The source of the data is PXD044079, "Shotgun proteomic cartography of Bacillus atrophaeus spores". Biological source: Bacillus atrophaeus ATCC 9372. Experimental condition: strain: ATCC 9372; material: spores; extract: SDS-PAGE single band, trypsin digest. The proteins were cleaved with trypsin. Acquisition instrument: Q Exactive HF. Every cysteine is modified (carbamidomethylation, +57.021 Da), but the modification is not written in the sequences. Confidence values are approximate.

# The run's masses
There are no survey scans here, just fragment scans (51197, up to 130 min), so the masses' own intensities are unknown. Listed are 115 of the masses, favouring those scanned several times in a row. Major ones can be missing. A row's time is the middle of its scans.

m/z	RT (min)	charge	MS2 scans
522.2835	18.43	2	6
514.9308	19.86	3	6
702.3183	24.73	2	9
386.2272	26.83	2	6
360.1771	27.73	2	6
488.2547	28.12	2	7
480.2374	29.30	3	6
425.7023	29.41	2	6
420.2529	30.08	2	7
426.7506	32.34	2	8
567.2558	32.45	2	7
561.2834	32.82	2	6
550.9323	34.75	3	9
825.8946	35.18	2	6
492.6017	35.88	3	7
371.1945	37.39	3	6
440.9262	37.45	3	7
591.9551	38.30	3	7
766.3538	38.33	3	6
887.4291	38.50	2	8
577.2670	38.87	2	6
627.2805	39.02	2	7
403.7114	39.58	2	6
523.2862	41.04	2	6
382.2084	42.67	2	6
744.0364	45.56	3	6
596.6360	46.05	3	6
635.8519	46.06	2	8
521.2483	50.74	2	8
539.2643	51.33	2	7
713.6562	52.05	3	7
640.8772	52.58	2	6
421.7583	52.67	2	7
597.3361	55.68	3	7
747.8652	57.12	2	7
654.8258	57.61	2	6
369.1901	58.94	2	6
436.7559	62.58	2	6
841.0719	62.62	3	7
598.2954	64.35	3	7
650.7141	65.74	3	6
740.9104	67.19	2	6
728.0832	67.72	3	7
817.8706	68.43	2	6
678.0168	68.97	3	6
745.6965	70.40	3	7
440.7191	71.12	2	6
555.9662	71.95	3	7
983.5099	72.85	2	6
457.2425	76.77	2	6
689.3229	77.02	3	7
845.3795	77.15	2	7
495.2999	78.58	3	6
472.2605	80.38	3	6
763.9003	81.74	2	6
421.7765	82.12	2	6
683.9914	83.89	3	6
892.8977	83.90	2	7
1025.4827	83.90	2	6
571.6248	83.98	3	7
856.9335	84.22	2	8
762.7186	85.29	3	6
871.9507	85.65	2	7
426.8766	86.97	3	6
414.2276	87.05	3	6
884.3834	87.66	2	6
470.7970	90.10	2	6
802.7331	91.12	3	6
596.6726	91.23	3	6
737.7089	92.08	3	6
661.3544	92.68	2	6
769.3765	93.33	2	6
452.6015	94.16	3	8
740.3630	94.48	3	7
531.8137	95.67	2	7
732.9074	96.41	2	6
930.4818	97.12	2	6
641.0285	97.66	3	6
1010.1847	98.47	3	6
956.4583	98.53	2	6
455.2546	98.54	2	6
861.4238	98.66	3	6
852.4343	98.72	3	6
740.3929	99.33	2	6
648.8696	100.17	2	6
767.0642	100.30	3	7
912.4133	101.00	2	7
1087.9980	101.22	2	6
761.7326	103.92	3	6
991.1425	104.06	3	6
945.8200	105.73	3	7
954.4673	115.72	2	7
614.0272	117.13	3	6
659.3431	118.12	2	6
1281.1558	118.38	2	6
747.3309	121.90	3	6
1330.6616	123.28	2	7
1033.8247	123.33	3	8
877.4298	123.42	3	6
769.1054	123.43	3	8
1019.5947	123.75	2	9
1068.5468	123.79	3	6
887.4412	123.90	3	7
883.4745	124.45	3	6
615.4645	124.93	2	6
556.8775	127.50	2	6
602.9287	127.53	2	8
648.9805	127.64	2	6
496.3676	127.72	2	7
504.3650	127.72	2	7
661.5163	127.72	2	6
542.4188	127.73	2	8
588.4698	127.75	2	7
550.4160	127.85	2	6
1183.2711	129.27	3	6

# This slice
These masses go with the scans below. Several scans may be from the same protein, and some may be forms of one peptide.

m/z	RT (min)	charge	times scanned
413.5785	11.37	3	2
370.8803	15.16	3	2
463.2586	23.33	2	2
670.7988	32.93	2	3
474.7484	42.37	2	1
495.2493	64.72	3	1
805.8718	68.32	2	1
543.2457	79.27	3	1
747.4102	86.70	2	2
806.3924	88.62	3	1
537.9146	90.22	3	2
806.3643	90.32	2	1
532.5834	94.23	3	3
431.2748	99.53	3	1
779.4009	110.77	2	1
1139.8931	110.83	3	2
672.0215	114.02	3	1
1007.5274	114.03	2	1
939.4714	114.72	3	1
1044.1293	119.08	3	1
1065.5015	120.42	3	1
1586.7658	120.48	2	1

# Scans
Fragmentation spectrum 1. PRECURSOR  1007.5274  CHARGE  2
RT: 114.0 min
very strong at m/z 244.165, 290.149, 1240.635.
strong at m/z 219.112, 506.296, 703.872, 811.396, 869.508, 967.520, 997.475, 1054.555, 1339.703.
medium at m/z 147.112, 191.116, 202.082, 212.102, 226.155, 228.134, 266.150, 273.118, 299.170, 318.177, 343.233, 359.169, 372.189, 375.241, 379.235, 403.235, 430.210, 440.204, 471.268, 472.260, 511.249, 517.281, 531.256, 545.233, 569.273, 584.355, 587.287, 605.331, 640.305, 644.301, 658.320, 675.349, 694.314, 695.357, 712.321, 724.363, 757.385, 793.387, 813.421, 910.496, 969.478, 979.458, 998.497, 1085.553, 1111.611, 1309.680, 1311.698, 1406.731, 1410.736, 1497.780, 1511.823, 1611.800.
Peptide: FAALNSAVWSGGSFIYVPK (prob. 0.99)
Fragment assignments: 147.112 (y1), 191.116 (a2), 202.082 (int(NS)), 219.112 (b2), 226.155 (y2-H2O), 228.134 (int(LN)), 244.165 (y2), 273.118 (int(NSA)), 290.149 (b3), 299.170 (int(ALN)), 343.233 (y3), 372.189 (int(NSAV)), 375.241 (a4), 403.235 (b4), 430.210 (int(VWSG)), 506.296 (y4), 517.281 (b5), 587.287 (b6-NH3), 658.320 (b7-NH3), 675.349 (b7), 757.385 (b8-NH3), 910.496 (y8), 967.520 (y9), 1054.555 (y10), 1240.635 (y11), 1339.703 (y12), 1410.736 (y13), 1497.780 (y14), 1611.800 (y15)

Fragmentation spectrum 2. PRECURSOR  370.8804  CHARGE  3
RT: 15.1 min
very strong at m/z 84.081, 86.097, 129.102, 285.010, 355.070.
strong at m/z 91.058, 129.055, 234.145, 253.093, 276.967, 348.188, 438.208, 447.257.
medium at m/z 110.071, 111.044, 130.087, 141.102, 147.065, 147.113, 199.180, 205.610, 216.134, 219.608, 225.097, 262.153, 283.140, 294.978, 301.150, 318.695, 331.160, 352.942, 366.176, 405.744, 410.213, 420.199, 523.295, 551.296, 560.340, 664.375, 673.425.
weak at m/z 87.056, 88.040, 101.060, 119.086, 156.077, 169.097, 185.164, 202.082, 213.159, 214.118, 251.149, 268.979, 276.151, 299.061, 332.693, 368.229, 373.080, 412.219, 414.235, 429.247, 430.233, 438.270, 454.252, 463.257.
Peptide: GKDHLIVNSK (prob. 0.99)
Fragment assignments: 84.081 (imm K-NH3), 86.097 (imm L/I), 87.056 (imm N), 88.040 (imm D), 110.071 (imm H), 129.102 (y1-H2O), 130.087 (y1-NH3), 147.113 (y1), 169.097 (b2-NH3), 185.164 (int(IV-CO)), 202.082 (int(NS)), 213.159 (int(IV)), 214.118 (int(VN)), 216.134 (y2-H2O), 219.608 (b4^2+), 225.097 (int(DH-CO)), 234.145 (y2), 251.149 (int(HL)), 253.093 (int(DH)), 276.151 (b5^2+), 283.140 (b3-H2O), 301.150 (b3), 331.160 (y3-NH3), 332.693 (b6^2+), 348.188 (y3), 366.176 (int(DHL)), 405.744 (y7^2+), 410.213 (a4), 414.235 (int(IVNS)), 420.199 (b4-H2O), 429.247 (y4-H2O), 430.233 (y4-NH3), 438.208 (b4), 447.257 (y4), 454.252 (y8-H2O^2+), 463.257 (y8^2+), 523.295 (a5), 551.296 (b5), 560.340 (y5), 664.375 (b6), 673.425 (y6)

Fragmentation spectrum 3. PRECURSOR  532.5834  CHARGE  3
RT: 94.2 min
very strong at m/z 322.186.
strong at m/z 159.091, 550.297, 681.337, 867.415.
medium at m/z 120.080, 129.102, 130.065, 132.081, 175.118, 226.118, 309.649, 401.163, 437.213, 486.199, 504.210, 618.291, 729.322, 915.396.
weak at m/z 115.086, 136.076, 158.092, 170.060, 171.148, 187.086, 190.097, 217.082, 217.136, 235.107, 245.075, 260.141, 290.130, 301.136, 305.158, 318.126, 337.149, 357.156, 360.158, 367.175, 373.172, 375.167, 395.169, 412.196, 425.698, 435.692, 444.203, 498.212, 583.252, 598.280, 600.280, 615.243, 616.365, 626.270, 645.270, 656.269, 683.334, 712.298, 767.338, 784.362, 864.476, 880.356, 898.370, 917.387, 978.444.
Peptide: MKDEPQWMLDFR (prob. 0.98)
Fragment assignments: 120.080 (imm F), 158.092 (y1-NH3), 159.091 (imm W), 175.118 (y1), 217.082 (int(DE-CO)), 226.118 (int(PQ)), 245.075 (int(DE)), 260.141 (b2), 290.130 (int(WM-CO)), 301.136 (b5^2+), 305.158 (y2-NH3), 318.126 (int(WM)), 322.186 (y2), 357.156 (b3-H2O), 360.158 (int(MLD)), 373.172 (int(KDE)), 375.167 (b3), 412.196 (int(PQW)), 425.698 (y6-NH3^2+), 437.213 (y3), 486.199 (b4-H2O), 504.210 (b4), 550.297 (y4), 583.252 (b5-H2O), 681.337 (y5), 712.298 (b6-NH3), 729.322 (b6), 867.415 (y6), 898.370 (b7-NH3), 915.396 (b7), 978.444 (y7-NH3)

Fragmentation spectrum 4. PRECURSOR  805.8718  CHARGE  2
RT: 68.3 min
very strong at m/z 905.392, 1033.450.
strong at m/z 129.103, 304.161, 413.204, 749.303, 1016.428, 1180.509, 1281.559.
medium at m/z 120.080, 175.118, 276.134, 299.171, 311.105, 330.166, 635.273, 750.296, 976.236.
Peptide: ESLTFQGVNSEDER (prob. 0.99)
Fragment assignments: 120.080 (imm F), 175.118 (y1), 276.134 (int(FQ)), 304.161 (y2), 330.166 (b3), 413.204 (b4-H2O), 635.273 (y5), 749.303 (y6), 905.392 (y8), 1016.428 (y9-NH3), 1033.450 (y9), 1180.509 (y10), 1281.559 (y11)

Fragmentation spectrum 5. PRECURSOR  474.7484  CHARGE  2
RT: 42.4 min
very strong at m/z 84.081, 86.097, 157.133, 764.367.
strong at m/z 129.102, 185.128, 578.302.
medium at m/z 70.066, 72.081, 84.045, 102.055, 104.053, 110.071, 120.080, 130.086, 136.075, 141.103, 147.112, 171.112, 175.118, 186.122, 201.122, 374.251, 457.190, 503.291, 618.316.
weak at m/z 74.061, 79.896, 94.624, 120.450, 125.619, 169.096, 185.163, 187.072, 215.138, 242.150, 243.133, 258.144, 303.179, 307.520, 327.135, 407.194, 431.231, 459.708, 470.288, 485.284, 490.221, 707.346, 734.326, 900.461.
Peptide: ALGEFQQR (prob. 0.99)
Fragment assignments: 84.045 (imm E-H2O), 86.097 (imm L/I), 102.055 (imm E), 120.080 (imm F), 157.133 (a2), 171.112 (int(LG)), 175.118 (y1), 185.128 (b2), 187.072 (int(GE)), 242.150 (b3), 303.179 (y2), 431.231 (y3), 578.302 (y4), 707.346 (y5), 764.367 (y6)

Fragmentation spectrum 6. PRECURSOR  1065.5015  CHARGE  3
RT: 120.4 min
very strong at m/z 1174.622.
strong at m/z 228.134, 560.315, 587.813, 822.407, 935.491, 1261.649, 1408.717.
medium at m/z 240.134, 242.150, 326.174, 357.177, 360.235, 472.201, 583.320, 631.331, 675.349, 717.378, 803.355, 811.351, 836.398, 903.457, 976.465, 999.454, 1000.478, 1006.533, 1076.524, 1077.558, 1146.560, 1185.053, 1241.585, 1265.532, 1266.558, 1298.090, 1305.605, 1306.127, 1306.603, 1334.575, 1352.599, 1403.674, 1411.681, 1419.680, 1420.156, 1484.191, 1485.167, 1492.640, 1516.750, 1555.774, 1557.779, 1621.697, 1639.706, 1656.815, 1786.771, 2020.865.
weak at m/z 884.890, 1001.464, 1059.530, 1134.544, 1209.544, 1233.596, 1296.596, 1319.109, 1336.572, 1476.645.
Peptide: not identified

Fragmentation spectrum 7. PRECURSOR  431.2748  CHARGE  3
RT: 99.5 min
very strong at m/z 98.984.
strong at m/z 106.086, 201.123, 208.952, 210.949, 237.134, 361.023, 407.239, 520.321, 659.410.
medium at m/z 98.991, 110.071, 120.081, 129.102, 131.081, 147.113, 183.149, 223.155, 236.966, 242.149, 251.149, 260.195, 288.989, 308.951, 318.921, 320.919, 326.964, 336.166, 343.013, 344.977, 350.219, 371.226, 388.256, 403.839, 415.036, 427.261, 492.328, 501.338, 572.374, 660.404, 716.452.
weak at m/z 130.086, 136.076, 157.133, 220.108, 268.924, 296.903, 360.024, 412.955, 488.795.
Peptide: VHIGILSALQLK (prob. 0.99)
Fragment assignments: 110.071 (imm H), 129.102 (y1-H2O), 130.086 (y1-NH3), 147.113 (y1), 237.134 (b2), 260.195 (y2), 350.219 (b3), 371.226 (y3-NH3), 388.256 (y3), 407.239 (b4), 492.328 (a5), 501.338 (y4), 520.321 (b5), 572.374 (y5), 659.410 (y6)

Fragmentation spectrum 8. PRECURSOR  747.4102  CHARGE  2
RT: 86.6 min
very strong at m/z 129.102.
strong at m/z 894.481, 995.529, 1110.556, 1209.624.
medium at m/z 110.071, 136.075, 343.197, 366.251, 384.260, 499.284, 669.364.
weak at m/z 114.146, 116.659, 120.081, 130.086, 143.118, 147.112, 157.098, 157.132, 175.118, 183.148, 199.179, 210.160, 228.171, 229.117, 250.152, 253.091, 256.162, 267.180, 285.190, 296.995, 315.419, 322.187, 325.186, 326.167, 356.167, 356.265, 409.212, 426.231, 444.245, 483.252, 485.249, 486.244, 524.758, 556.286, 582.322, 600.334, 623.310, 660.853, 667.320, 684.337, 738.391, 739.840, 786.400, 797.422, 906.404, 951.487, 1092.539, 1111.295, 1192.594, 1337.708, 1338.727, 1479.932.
Peptide: GVKVDTPLQAYFR (prob. 0.99)
Fragment assignments: 120.081 (imm F), 129.102 (a2), 136.075 (imm Y), 157.098 (b2), 175.118 (y1), 228.171 (int(VK)), 267.180 (b3-H2O), 285.190 (b3), 322.187 (y2), 343.197 (int(KVD)), 356.265 (a4), 366.251 (b4-H2O), 384.260 (b4), 444.245 (int(KVDT)), 485.249 (y3), 499.284 (b5), 556.286 (y4), 582.322 (b6-H2O), 600.334 (b6), 660.853 (y11-NH3^2+), 667.320 (y5-NH3), 669.364 (y11^2+), 797.422 (y6), 894.481 (y7), 995.529 (y8), 1092.539 (y9-H2O), 1110.556 (y9), 1192.594 (y10-NH3), 1209.624 (y10), 1337.708 (y11)

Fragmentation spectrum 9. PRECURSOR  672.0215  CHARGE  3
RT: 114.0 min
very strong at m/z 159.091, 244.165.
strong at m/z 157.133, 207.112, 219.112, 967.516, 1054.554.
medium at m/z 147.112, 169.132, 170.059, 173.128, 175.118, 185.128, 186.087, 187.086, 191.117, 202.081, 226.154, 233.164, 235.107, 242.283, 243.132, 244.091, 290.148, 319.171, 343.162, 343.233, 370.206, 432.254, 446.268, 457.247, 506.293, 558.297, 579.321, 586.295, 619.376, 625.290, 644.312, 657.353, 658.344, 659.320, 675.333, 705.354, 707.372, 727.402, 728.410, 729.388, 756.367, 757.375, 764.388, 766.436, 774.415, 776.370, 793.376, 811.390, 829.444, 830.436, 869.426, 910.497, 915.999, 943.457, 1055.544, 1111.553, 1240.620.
Same neutral mass as scan 1, in a different charge state and at about the same time. Recurring here: that scan's y1, y2, y3, y4, y8, y9, y10 and y11.
Peptide: FAALNSAVWSGGSFIYVPK (prob. 0.99)
Fragment assignments: 147.112 (y1), 157.133 (int(AL-CO)), 159.091 (imm W), 185.128 (int(AL)), 191.117 (a2), 202.081 (int(NS)), 207.112 (int(SF-CO)), 219.112 (b2), 226.154 (y2-H2O), 235.107 (int(SF)), 244.165 (y2), 290.148 (b3), 343.233 (y3), 370.206 (int(AALN)), 506.293 (y4), 586.295 (b6-H2O), 619.376 (y5), 675.333 (b7), 757.375 (b8-NH3), 766.436 (y6), 774.415 (b8), 910.497 (y8), 943.457 (b9-NH3), 967.516 (y9), 1054.554 (y10), 1240.620 (y11)

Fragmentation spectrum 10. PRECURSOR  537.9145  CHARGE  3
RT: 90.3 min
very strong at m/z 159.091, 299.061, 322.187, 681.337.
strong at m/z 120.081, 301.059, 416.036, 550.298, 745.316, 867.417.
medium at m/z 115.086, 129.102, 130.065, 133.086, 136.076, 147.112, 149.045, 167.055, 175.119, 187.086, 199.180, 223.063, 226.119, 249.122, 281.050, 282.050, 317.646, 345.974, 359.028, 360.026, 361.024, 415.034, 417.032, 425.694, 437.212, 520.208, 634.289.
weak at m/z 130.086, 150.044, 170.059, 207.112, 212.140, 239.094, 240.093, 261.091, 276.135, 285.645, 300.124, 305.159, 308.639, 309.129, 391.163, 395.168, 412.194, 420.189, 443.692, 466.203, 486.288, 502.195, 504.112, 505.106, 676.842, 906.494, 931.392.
Against scan 3, this peptide measures about 15.99 Da heavier. Shared peaks include scan 3's y1, y2, y3, y4, y5 and y6. Moved by the same mass, divided by the ion's charge: scan 3's b2 to 276.135, b3 to 391.163, b4 to 520.208, b5^2+ to 309.129, b6 to 745.316.
Peptide: M(ox)KDEPQWMLDFR (prob. 0.99)
Fragment assignments: 120.081 (imm F), 159.091 (imm W), 175.119 (y1), 212.140 (b2-CH4SO), 226.119 (int(PQ)), 276.135 (b2), 300.124 (b5-H2O^2+), 305.159 (y2-NH3), 309.129 (b5^2+), 322.187 (y2), 391.163 (b3), 412.194 (int(PQW)), 420.189 (y3-NH3), 425.694 (y6-NH3^2+), 437.212 (y3), 466.203 (b7^2+), 502.195 (b4-H2O), 520.208 (b4), 550.298 (y4), 681.337 (y5), 745.316 (b6), 867.417 (y6), 931.392 (b7)

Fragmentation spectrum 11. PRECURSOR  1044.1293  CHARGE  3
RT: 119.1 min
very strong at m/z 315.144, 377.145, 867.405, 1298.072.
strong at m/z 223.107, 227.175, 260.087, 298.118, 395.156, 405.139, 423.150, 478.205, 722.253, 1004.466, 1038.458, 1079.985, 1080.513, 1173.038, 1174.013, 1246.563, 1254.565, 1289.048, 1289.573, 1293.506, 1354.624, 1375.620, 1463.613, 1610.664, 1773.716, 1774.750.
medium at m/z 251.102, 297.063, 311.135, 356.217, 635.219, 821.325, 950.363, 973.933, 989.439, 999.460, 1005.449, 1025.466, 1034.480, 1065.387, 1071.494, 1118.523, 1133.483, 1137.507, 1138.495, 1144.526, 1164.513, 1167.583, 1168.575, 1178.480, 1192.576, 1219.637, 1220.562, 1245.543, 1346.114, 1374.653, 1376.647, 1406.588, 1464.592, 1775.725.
Peptide: GDSYISYADYAIAVLDELEHPSHQNER + a calcium ion in place of two protons (+37.947 Da) (site open) (prob. 0.40)
Fragment assignments: 260.087 (b3), 395.156 (a4), 405.139 (b4-H2O), 423.150 (b4), 867.405 (y7), 1004.466 (y8), 1038.458 (precursor-NH3^3+), 1071.494 (y18-NH3^2+), 1079.985 (y18^2+), 1137.507 (y19^2+), 1164.513 (y20-NH3^2+), 1173.038 (y20^2+), 1245.543 (y21-H2O^2+), 1254.565 (y21^2+), 1289.048 (y22-H2O^2+), 1289.573 (y22-NH3^2+), 1298.072 (y22^2+), 1346.114 (y23-NH3^2+), 1354.624 (y23^2+), 1375.620 (y11)

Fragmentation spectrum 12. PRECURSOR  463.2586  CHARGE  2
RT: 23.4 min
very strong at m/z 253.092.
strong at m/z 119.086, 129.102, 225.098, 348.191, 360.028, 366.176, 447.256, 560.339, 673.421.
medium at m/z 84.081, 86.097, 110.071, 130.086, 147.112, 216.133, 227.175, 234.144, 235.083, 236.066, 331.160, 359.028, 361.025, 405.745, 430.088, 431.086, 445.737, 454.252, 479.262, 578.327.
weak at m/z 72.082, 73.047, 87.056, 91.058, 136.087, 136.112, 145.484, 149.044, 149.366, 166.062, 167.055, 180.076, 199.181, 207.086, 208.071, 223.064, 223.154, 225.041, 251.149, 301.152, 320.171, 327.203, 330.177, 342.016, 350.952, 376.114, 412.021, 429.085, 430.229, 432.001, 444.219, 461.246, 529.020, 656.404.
Relative to scan 2, the neutral mass is about 185.12 Da lighter. Shared peaks include scan 2's y1, y2, y3, y4, y5, y6 and y7^2+. Moved by the same mass: that scan's b4 to 253.092 (b2 here), b5 to 366.176 (b3 here), b6 to 479.262 (b4 here).
Peptide: DHLIVNSK (prob. 0.99)
Fragment assignments: 72.082 (imm V), 84.081 (imm K-NH3), 86.097 (imm L/I), 87.056 (imm N), 110.071 (imm H), 129.102 (y1-H2O), 130.086 (y1-NH3), 147.112 (y1), 199.181 (int(LI-CO)), 216.133 (y2-H2O), 223.154 (int(HL-CO)), 225.098 (a2), 227.175 (int(LI)), 234.144 (y2), 235.083 (b2-H2O), 251.149 (int(HL)), 253.092 (b2), 301.152 (int(VNS)), 327.203 (int(IVN)), 330.177 (y3-H2O), 331.160 (y3-NH3), 348.191 (y3), 366.176 (b3), 405.745 (y7^2+), 430.229 (y4-NH3), 447.256 (y4), 454.252 (precursor-H2O^2+), 461.246 (b4-H2O), 479.262 (b4), 560.339 (y5), 578.327 (b5), 673.421 (y6)

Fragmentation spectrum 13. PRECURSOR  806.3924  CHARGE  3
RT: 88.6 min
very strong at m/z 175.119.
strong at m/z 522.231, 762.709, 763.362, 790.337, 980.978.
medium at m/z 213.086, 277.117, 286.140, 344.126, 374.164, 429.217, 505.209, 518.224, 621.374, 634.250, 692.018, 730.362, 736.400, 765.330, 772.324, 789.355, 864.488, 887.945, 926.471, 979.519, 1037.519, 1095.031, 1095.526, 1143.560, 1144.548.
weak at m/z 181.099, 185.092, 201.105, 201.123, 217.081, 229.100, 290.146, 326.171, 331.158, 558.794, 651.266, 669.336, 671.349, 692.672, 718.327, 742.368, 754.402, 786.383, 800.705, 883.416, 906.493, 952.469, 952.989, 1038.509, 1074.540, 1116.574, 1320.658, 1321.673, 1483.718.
Peptide: MPDIGEYKYGFHDKDVSIFR (prob. 0.99)
Fragment assignments: 175.119 (y1), 185.092 (int(PD-CO)), 201.105 (a2), 201.123 (int(SI)), 213.086 (int(PD)), 229.100 (b2), 286.140 (int(DIG)), 326.171 (int(PDI)), 344.126 (b3), 558.794 (y9^2+), 621.374 (y5), 692.018 (y17^3+), 730.362 (y18^3+), 736.400 (y6), 742.368 (y12^2+), 762.709 (y19^3+), 800.705 (precursor-NH3^3+), 864.488 (y7), 887.945 (y14^2+), 952.469 (y15^2+), 979.519 (y8), 980.978 (y16^2+), 1037.519 (y17^2+), 1095.031 (y18^2+), 1095.526 (y18^2+ isotope), 1116.574 (y9), 1143.560 (y19^2+), 1320.658 (y11), 1321.673 (y11 isotope), 1483.718 (y12)

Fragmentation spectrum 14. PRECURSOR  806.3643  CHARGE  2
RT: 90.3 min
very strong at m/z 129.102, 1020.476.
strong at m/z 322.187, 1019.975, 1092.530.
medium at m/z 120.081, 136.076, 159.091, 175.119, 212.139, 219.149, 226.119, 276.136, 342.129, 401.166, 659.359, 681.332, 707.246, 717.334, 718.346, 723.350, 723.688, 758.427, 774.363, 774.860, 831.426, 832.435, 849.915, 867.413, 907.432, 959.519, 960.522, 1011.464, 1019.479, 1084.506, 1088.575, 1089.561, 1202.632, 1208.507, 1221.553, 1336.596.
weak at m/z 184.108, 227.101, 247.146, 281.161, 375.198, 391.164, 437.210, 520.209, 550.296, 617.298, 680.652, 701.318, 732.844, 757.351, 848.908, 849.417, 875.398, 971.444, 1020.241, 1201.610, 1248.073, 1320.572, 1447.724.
Same neutral mass as scan 10, in a different charge state and at about the same time. Shared peaks include scan 10's b3, b4, y1, y2, y3, y4, y5 and y6.
Peptide: M(ox)KDEPQWMLDFR (prob. 0.90)
Fragment assignments: 120.081 (imm F), 159.091 (imm W), 175.119 (y1), 212.139 (b2-CH4SO), 276.136 (b2), 322.187 (y2), 342.129 (int(DEP)), 391.164 (b3), 437.210 (y3), 520.209 (b4), 550.296 (y4), 681.332 (y5), 732.844 (y11^2+), 774.363 (precursor-CH4SO^2+), 774.860 (precursor-CH4SO^2+ isotope), 849.417 (y6-H2O), 867.413 (y6), 1092.530 (y8), 1221.553 (y9), 1336.596 (y10)

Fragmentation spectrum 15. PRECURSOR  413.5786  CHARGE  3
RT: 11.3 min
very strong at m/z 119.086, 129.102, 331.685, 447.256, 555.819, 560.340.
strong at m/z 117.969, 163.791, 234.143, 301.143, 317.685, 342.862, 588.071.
Against scan 2, the neutral mass is about 128.09 Da heavier. Recurring here: scan 2's y2, y4 and y5.
Peptide: KGKDHLIVNSK (prob. 0.90)
Fragment assignments: 129.102 (y1-H2O), 234.143 (y2), 331.685 (b6-NH3^2+), 447.256 (y4), 555.819 (y10^2+), 560.340 (y5)

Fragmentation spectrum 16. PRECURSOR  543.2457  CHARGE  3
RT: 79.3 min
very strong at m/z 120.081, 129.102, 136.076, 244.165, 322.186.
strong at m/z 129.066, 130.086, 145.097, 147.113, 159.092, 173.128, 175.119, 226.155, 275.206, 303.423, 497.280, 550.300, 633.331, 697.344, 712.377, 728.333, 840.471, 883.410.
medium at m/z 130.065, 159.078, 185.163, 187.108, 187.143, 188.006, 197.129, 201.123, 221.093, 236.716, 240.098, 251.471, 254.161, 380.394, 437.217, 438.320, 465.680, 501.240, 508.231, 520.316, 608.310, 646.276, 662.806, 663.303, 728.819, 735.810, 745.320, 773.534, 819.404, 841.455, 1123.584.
Compared with scan 10, the neutral mass is about 15.99 Da heavier. Recurring here: that scan's b6, y1, y2, y3 and y4. Moved by the same mass: that scan's y5 to 697.344, y6 to 883.410.
Peptide: M(ox)KDEPQWM(ox)LDFR (prob. 0.99)
Fragment assignments: 120.081 (imm F), 159.092 (imm W), 175.119 (y1), 322.186 (y2), 437.217 (y3), 550.300 (y4), 697.344 (y5), 745.320 (b6), 883.410 (y6)

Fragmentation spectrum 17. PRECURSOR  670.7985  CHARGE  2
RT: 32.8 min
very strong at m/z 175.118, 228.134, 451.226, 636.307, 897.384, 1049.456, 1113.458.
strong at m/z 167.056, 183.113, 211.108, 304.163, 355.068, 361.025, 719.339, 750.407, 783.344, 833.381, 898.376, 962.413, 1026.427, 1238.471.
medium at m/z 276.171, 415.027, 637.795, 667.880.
Peptide: INSENM(ox)GQFER (prob. 0.99)
Fragment assignments: 175.118 (y1), 211.108 (b2-NH3), 228.134 (b2), 304.163 (y2), 451.226 (y3), 636.307 (y5), 783.344 (y6), 897.384 (y7), 1026.427 (y8), 1049.456 (y9-CH4SO), 1113.458 (y9)

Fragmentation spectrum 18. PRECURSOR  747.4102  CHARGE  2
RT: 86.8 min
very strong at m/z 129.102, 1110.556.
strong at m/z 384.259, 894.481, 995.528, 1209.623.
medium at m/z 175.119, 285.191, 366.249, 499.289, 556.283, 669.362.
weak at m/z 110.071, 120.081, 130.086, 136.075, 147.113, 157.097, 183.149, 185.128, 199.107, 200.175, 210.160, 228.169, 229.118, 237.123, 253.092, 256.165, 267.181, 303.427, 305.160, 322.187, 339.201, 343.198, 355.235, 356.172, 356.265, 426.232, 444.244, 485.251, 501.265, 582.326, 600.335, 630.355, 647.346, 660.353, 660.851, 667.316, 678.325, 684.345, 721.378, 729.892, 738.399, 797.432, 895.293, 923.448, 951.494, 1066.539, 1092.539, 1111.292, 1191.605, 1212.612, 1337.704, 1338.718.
Same precursor as scan 8 and at about the same time. Shared peaks include scan 8's y3, y4, y6, y7, y8, y9, y10 and y11^2+.
Peptide: GVKVDTPLQAYFR (prob. 0.99)
Fragment assignments: 120.081 (imm F), 129.102 (a2), 136.075 (imm Y), 157.097 (b2), 175.119 (y1), 199.107 (int(TP)), 200.175 (int(VK-CO)), 228.169 (int(VK)), 267.181 (b3-H2O), 285.191 (b3), 305.160 (y2-NH3), 322.187 (y2), 339.201 (int(PLQ)), 343.198 (int(KVD)), 356.265 (a4), 366.249 (b4-H2O), 384.259 (b4), 444.244 (int(KVDT)), 485.251 (y3), 499.289 (b5), 556.283 (y4), 582.326 (b6-H2O), 600.335 (b6), 660.353 (b12^2+), 660.851 (y11-NH3^2+), 667.316 (y5-NH3), 669.362 (y11^2+), 684.345 (y5), 738.399 (precursor-H2O^2+), 797.432 (y6), 894.481 (y7), 995.528 (y8), 1092.539 (y9-H2O), 1110.556 (y9), 1191.605 (y10-H2O), 1209.623 (y10)

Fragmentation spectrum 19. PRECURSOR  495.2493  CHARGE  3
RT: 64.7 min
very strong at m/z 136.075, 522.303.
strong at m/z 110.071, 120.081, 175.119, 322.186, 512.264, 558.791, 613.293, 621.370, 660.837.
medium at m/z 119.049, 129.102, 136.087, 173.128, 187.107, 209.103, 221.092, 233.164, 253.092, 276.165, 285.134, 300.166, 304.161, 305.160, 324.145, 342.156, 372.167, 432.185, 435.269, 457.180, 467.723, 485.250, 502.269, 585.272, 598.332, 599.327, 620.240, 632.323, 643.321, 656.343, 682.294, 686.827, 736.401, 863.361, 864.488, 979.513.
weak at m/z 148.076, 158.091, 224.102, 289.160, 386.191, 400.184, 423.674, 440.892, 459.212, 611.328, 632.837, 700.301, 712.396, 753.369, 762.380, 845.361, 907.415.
Against scan 13, this peptide measures about 933.43 Da lighter. Recurring here: scan 13's y1, y5, y6, y7, y8 and y9^2+.
Peptide: YGFHDKDVSIFR (prob. 0.99)
Fragment assignments: 110.071 (imm H), 120.081 (imm F), 136.075 (imm Y), 158.091 (y1-NH3), 175.119 (y1), 187.107 (int(VS)), 221.092 (b2), 253.092 (int(HD)), 285.134 (int(FH)), 305.160 (y2-NH3), 322.186 (y2), 342.156 (int(GFH)), 423.674 (b7-NH3^2+), 432.185 (b7^2+), 435.269 (y3), 440.892 (y11^3+), 457.180 (int(GFHD)), 522.303 (y4), 558.791 (y9^2+), 620.240 (b5), 621.370 (y5), 632.323 (y10^2+), 660.837 (y11^2+), 736.401 (y6), 845.361 (b7-H2O), 863.361 (b7), 864.488 (y7), 979.513 (y8)

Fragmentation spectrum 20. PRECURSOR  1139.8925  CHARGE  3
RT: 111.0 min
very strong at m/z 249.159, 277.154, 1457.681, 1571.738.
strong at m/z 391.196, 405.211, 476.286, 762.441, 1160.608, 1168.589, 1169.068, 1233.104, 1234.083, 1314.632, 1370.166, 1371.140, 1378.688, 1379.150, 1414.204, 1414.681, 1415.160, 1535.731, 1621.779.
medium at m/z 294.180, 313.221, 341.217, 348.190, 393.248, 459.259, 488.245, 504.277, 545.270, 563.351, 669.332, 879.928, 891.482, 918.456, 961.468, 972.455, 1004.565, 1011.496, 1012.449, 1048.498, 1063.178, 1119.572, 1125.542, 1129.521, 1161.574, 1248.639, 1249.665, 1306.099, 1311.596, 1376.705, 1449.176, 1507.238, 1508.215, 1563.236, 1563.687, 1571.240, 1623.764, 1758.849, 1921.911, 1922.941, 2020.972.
Peptide: YLAGVSAQYESEVVYHNMKEDLEAQGIVFK (prob. 0.99)
Fragment assignments: 249.159 (a2), 277.154 (b2), 294.180 (y2), 341.217 (int(LAGV)), 348.190 (b3), 393.248 (y3), 405.211 (b4), 476.286 (a5), 504.277 (b5), 563.351 (y5), 762.441 (y7), 879.928 (y15^2+), 891.482 (y8), 961.468 (y16^2+), 1004.565 (y9), 1012.449 (b18-H2O^2+), 1168.589 (y20^2+), 1233.104 (y21^2+), 1248.639 (y11), 1306.099 (y22-NH3^2+), 1314.632 (y22^2+), 1370.166 (y23-NH3^2+), 1378.688 (y23^2+), 1414.204 (y24^2+), 1449.176 (y25-NH3^2+), 1457.681 (y25^2+), 1507.238 (y26^2+), 1535.731 (y27^2+), 1571.240 (y28^2+), 1571.738 (y28^2+ isotope), 1758.849 (y15), 1921.911 (y16), 2020.972 (y17)

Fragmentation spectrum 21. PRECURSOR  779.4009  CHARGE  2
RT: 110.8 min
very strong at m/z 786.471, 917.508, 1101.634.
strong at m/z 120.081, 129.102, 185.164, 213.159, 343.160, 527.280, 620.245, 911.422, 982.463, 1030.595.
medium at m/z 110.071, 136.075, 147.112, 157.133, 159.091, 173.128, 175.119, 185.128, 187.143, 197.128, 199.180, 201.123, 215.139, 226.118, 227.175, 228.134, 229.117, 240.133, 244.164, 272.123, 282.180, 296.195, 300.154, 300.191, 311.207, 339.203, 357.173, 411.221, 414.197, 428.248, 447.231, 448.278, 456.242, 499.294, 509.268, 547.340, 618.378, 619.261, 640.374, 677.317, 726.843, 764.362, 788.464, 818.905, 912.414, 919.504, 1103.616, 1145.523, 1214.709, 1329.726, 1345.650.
Peptide: VLSLYAFSTENWK (prob. 0.99)
Fragment assignments: 120.081 (imm F), 129.102 (y1-H2O), 136.075 (imm Y), 147.112 (y1), 159.091 (imm W), 185.164 (a2), 213.159 (b2), 282.180 (b3-H2O), 300.191 (b3), 447.231 (y3), 677.317 (y5), 764.362 (y6), 911.422 (y7), 982.463 (y8), 1145.523 (y9), 1345.650 (y11)

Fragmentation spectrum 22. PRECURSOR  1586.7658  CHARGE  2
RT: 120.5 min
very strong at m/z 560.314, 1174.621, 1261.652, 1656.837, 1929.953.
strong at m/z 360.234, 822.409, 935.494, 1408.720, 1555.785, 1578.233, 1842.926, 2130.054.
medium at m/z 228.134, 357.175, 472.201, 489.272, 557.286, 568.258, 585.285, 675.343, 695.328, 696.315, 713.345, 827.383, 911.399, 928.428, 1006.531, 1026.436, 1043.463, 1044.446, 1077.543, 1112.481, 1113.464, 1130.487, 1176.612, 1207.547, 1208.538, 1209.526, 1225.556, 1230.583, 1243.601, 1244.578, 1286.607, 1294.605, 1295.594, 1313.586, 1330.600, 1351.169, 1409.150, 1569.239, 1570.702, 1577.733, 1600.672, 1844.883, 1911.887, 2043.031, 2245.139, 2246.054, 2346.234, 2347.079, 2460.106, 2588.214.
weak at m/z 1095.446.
Peptide: NLEDLQNTDSISWTFFSPAAIFDAEGKR (prob. 0.99)
Fragment assignments: 228.134 (b2), 357.175 (b3), 360.234 (y3), 472.201 (b4), 489.272 (y4), 560.314 (y5), 568.258 (b5-NH3), 585.285 (b5), 675.343 (y6), 695.328 (b6-H2O), 696.315 (b6-NH3), 713.345 (b6), 822.409 (y7), 827.383 (b7), 911.399 (b8-NH3), 928.428 (b8), 935.494 (y8), 1006.531 (y9), 1026.436 (b9-NH3), 1043.463 (b9), 1112.481 (b10-H2O), 1113.464 (b10-NH3), 1130.487 (b10), 1174.621 (y11), 1225.556 (b11-H2O), 1230.583 (y22^2+), 1243.601 (b11), 1261.652 (y12), 1294.605 (y23^2+), 1313.586 (b12-NH3), 1330.600 (b12), 1351.169 (y24^2+), 1408.720 (y13), 1555.785 (y14), 1577.733 (precursor-H2O^2+), 1578.233 (precursor-NH3^2+), 1656.837 (y15), 1842.926 (y16), 1911.887 (b16), 1929.953 (y17), 2043.031 (y18), 2130.054 (y19), 2588.214 (y23)

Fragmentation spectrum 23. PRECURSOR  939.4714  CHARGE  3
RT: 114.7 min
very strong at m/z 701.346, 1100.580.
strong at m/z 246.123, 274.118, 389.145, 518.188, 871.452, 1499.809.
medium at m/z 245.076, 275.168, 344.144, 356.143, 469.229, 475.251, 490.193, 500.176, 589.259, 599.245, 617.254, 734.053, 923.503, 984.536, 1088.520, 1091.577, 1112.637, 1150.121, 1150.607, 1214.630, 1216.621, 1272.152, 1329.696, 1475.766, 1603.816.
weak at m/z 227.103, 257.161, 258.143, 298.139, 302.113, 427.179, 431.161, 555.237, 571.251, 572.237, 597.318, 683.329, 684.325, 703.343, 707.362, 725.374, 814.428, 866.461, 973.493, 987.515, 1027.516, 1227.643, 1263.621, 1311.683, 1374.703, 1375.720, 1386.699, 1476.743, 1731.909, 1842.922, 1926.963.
Peptide: SWDEVPEEIKQTFDKLGIPEAEQK (prob. 0.99)
Fragment assignments: 227.103 (int(PE)), 245.076 (int(DE)), 246.123 (a2), 257.161 (y2-H2O), 258.143 (y2-NH3), 274.118 (b2), 275.168 (y2), 298.139 (int(PEA)), 302.113 (int(WD)), 344.144 (int(DEV)), 356.143 (int(PEE)), 389.145 (b3), 427.179 (int(PEAE)), 469.229 (int(PEEI)), 475.251 (y4), 490.193 (a4), 500.176 (b4-H2O), 518.188 (b4), 555.237 (int(PEAEQ)), 589.259 (a5), 597.318 (int(PEEIK)), 599.245 (b5-H2O), 617.254 (b5), 683.329 (y6-H2O), 684.325 (y6-NH3), 701.346 (y6), 814.428 (y7), 866.461 (y15^2+), 871.452 (y8), 973.493 (b16^2+), 984.536 (y9), 987.515 (y17^2+), 1091.577 (y19-H2O^2+), 1100.580 (y19^2+), 1112.637 (y10), 1150.121 (y20^2+), 1214.630 (y21^2+), 1227.643 (y11), 1263.621 (y22-NH3^2+), 1272.152 (y22^2+), 1374.703 (y12), 1475.766 (y13), 1603.816 (y14), 1731.909 (y15)

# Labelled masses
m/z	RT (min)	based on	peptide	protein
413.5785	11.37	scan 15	KGKDHLIVNSK	Oxidoreductase (A0ABM5M227)
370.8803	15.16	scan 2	GKDHLIVNSK	Oxidoreductase (A0ABM5M227)
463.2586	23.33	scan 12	DHLIVNSK	Oxidoreductase (A0ABM5M227)
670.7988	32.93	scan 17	INSENM(ox)GQFER	FeS cluster formation protein (A0ABM5M0W1)
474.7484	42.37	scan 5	ALGEFQQR	Isoprenyl transferase (A0ABN3ZA01)
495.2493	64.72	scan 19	YGFHDKDVSIFR	FeS cluster formation protein (A0ABM5M0W1)
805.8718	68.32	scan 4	ESLTFQGVNSEDER	Uncharacterized protein (A0ABM5LWN2)
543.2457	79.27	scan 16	M(ox)KDEPQWM(ox)LDFR	FeS cluster formation protein (A0ABM5M0W1)
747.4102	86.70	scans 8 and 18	GVKVDTPLQAYFR	FeS cluster formation protein (A0ABM5M0W1)
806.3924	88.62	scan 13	MPDIGEYKYGFHDKDVSIFR	FeS cluster formation protein (A0ABM5M0W1)
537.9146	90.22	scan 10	M(ox)KDEPQWMLDFR	FeS cluster formation protein (A0ABM5M0W1)
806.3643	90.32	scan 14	M(ox)KDEPQWMLDFR	FeS cluster formation protein (A0ABM5M0W1)
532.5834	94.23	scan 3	MKDEPQWMLDFR	FeS cluster formation protein (A0ABM5M0W1)
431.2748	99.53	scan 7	VHIGILSALQLK	Uncharacterized protein (A0ABM5LWN2)
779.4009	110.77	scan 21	VLSLYAFSTENWK	Isoprenyl transferase (A0ABN3ZA01)
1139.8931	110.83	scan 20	YLAGVSAQYESEVVYHNMKEDLEAQGIVFK	FeS cluster formation protein (A0ABM5M0W1)
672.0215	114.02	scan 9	FAALNSAVWSGGSFIYVPK	FeS cluster formation protein (A0ABM5M0W1)
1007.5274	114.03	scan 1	FAALNSAVWSGGSFIYVPK	FeS cluster formation protein (A0ABM5M0W1)
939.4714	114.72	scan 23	SWDEVPEEIKQTFDKLGIPEAEQK	FeS cluster formation protein (A0ABM5M0W1)
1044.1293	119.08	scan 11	GDSYISYADYAIAVLDELEHPSHQNER and a calcium ion in place of two protons (+37.947 Da), position not fixed by the fragments (only a guess)	Oxidoreductase (A0ABM5M227), if the peptide is right
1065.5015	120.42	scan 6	unknown	-
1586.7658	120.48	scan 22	NLEDLQNTDSISWTFFSPAAIFDAEGKR	Oxidoreductase (A0ABM5M227)

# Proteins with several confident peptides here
- Scans 1, 3, 8, 9, 10, 13, 14, 16, 17, 18, 19, 20 and 23: 8 peptides of FeS cluster formation protein (BATR1942_14250, A0ABM5M0W1). These scans cover residues 5-24, 40-51, 91-144 and 172-214 of its 465 residues.
- Scans 2, 12, 15 and 22: 4 peptides of Oxidoreductase (BATR1942_16265, A0ABM5M227). These scans cover residues 135-162 and 168-178 of its 213 residues. Scan 11 may belong here too.
- Scans 4 and 7: 2 peptides of Uncharacterized protein (BATR1942_06510, A0ABM5LWN2). These scans cover residues 20-33 and 151-162 of its 206 residues.
- Scans 5 and 21: 2 peptides of Isoprenyl transferase (BATR1942_06065, A0ABN3ZA01). These scans cover residues 78-90 and 246-253 of its 260 residues.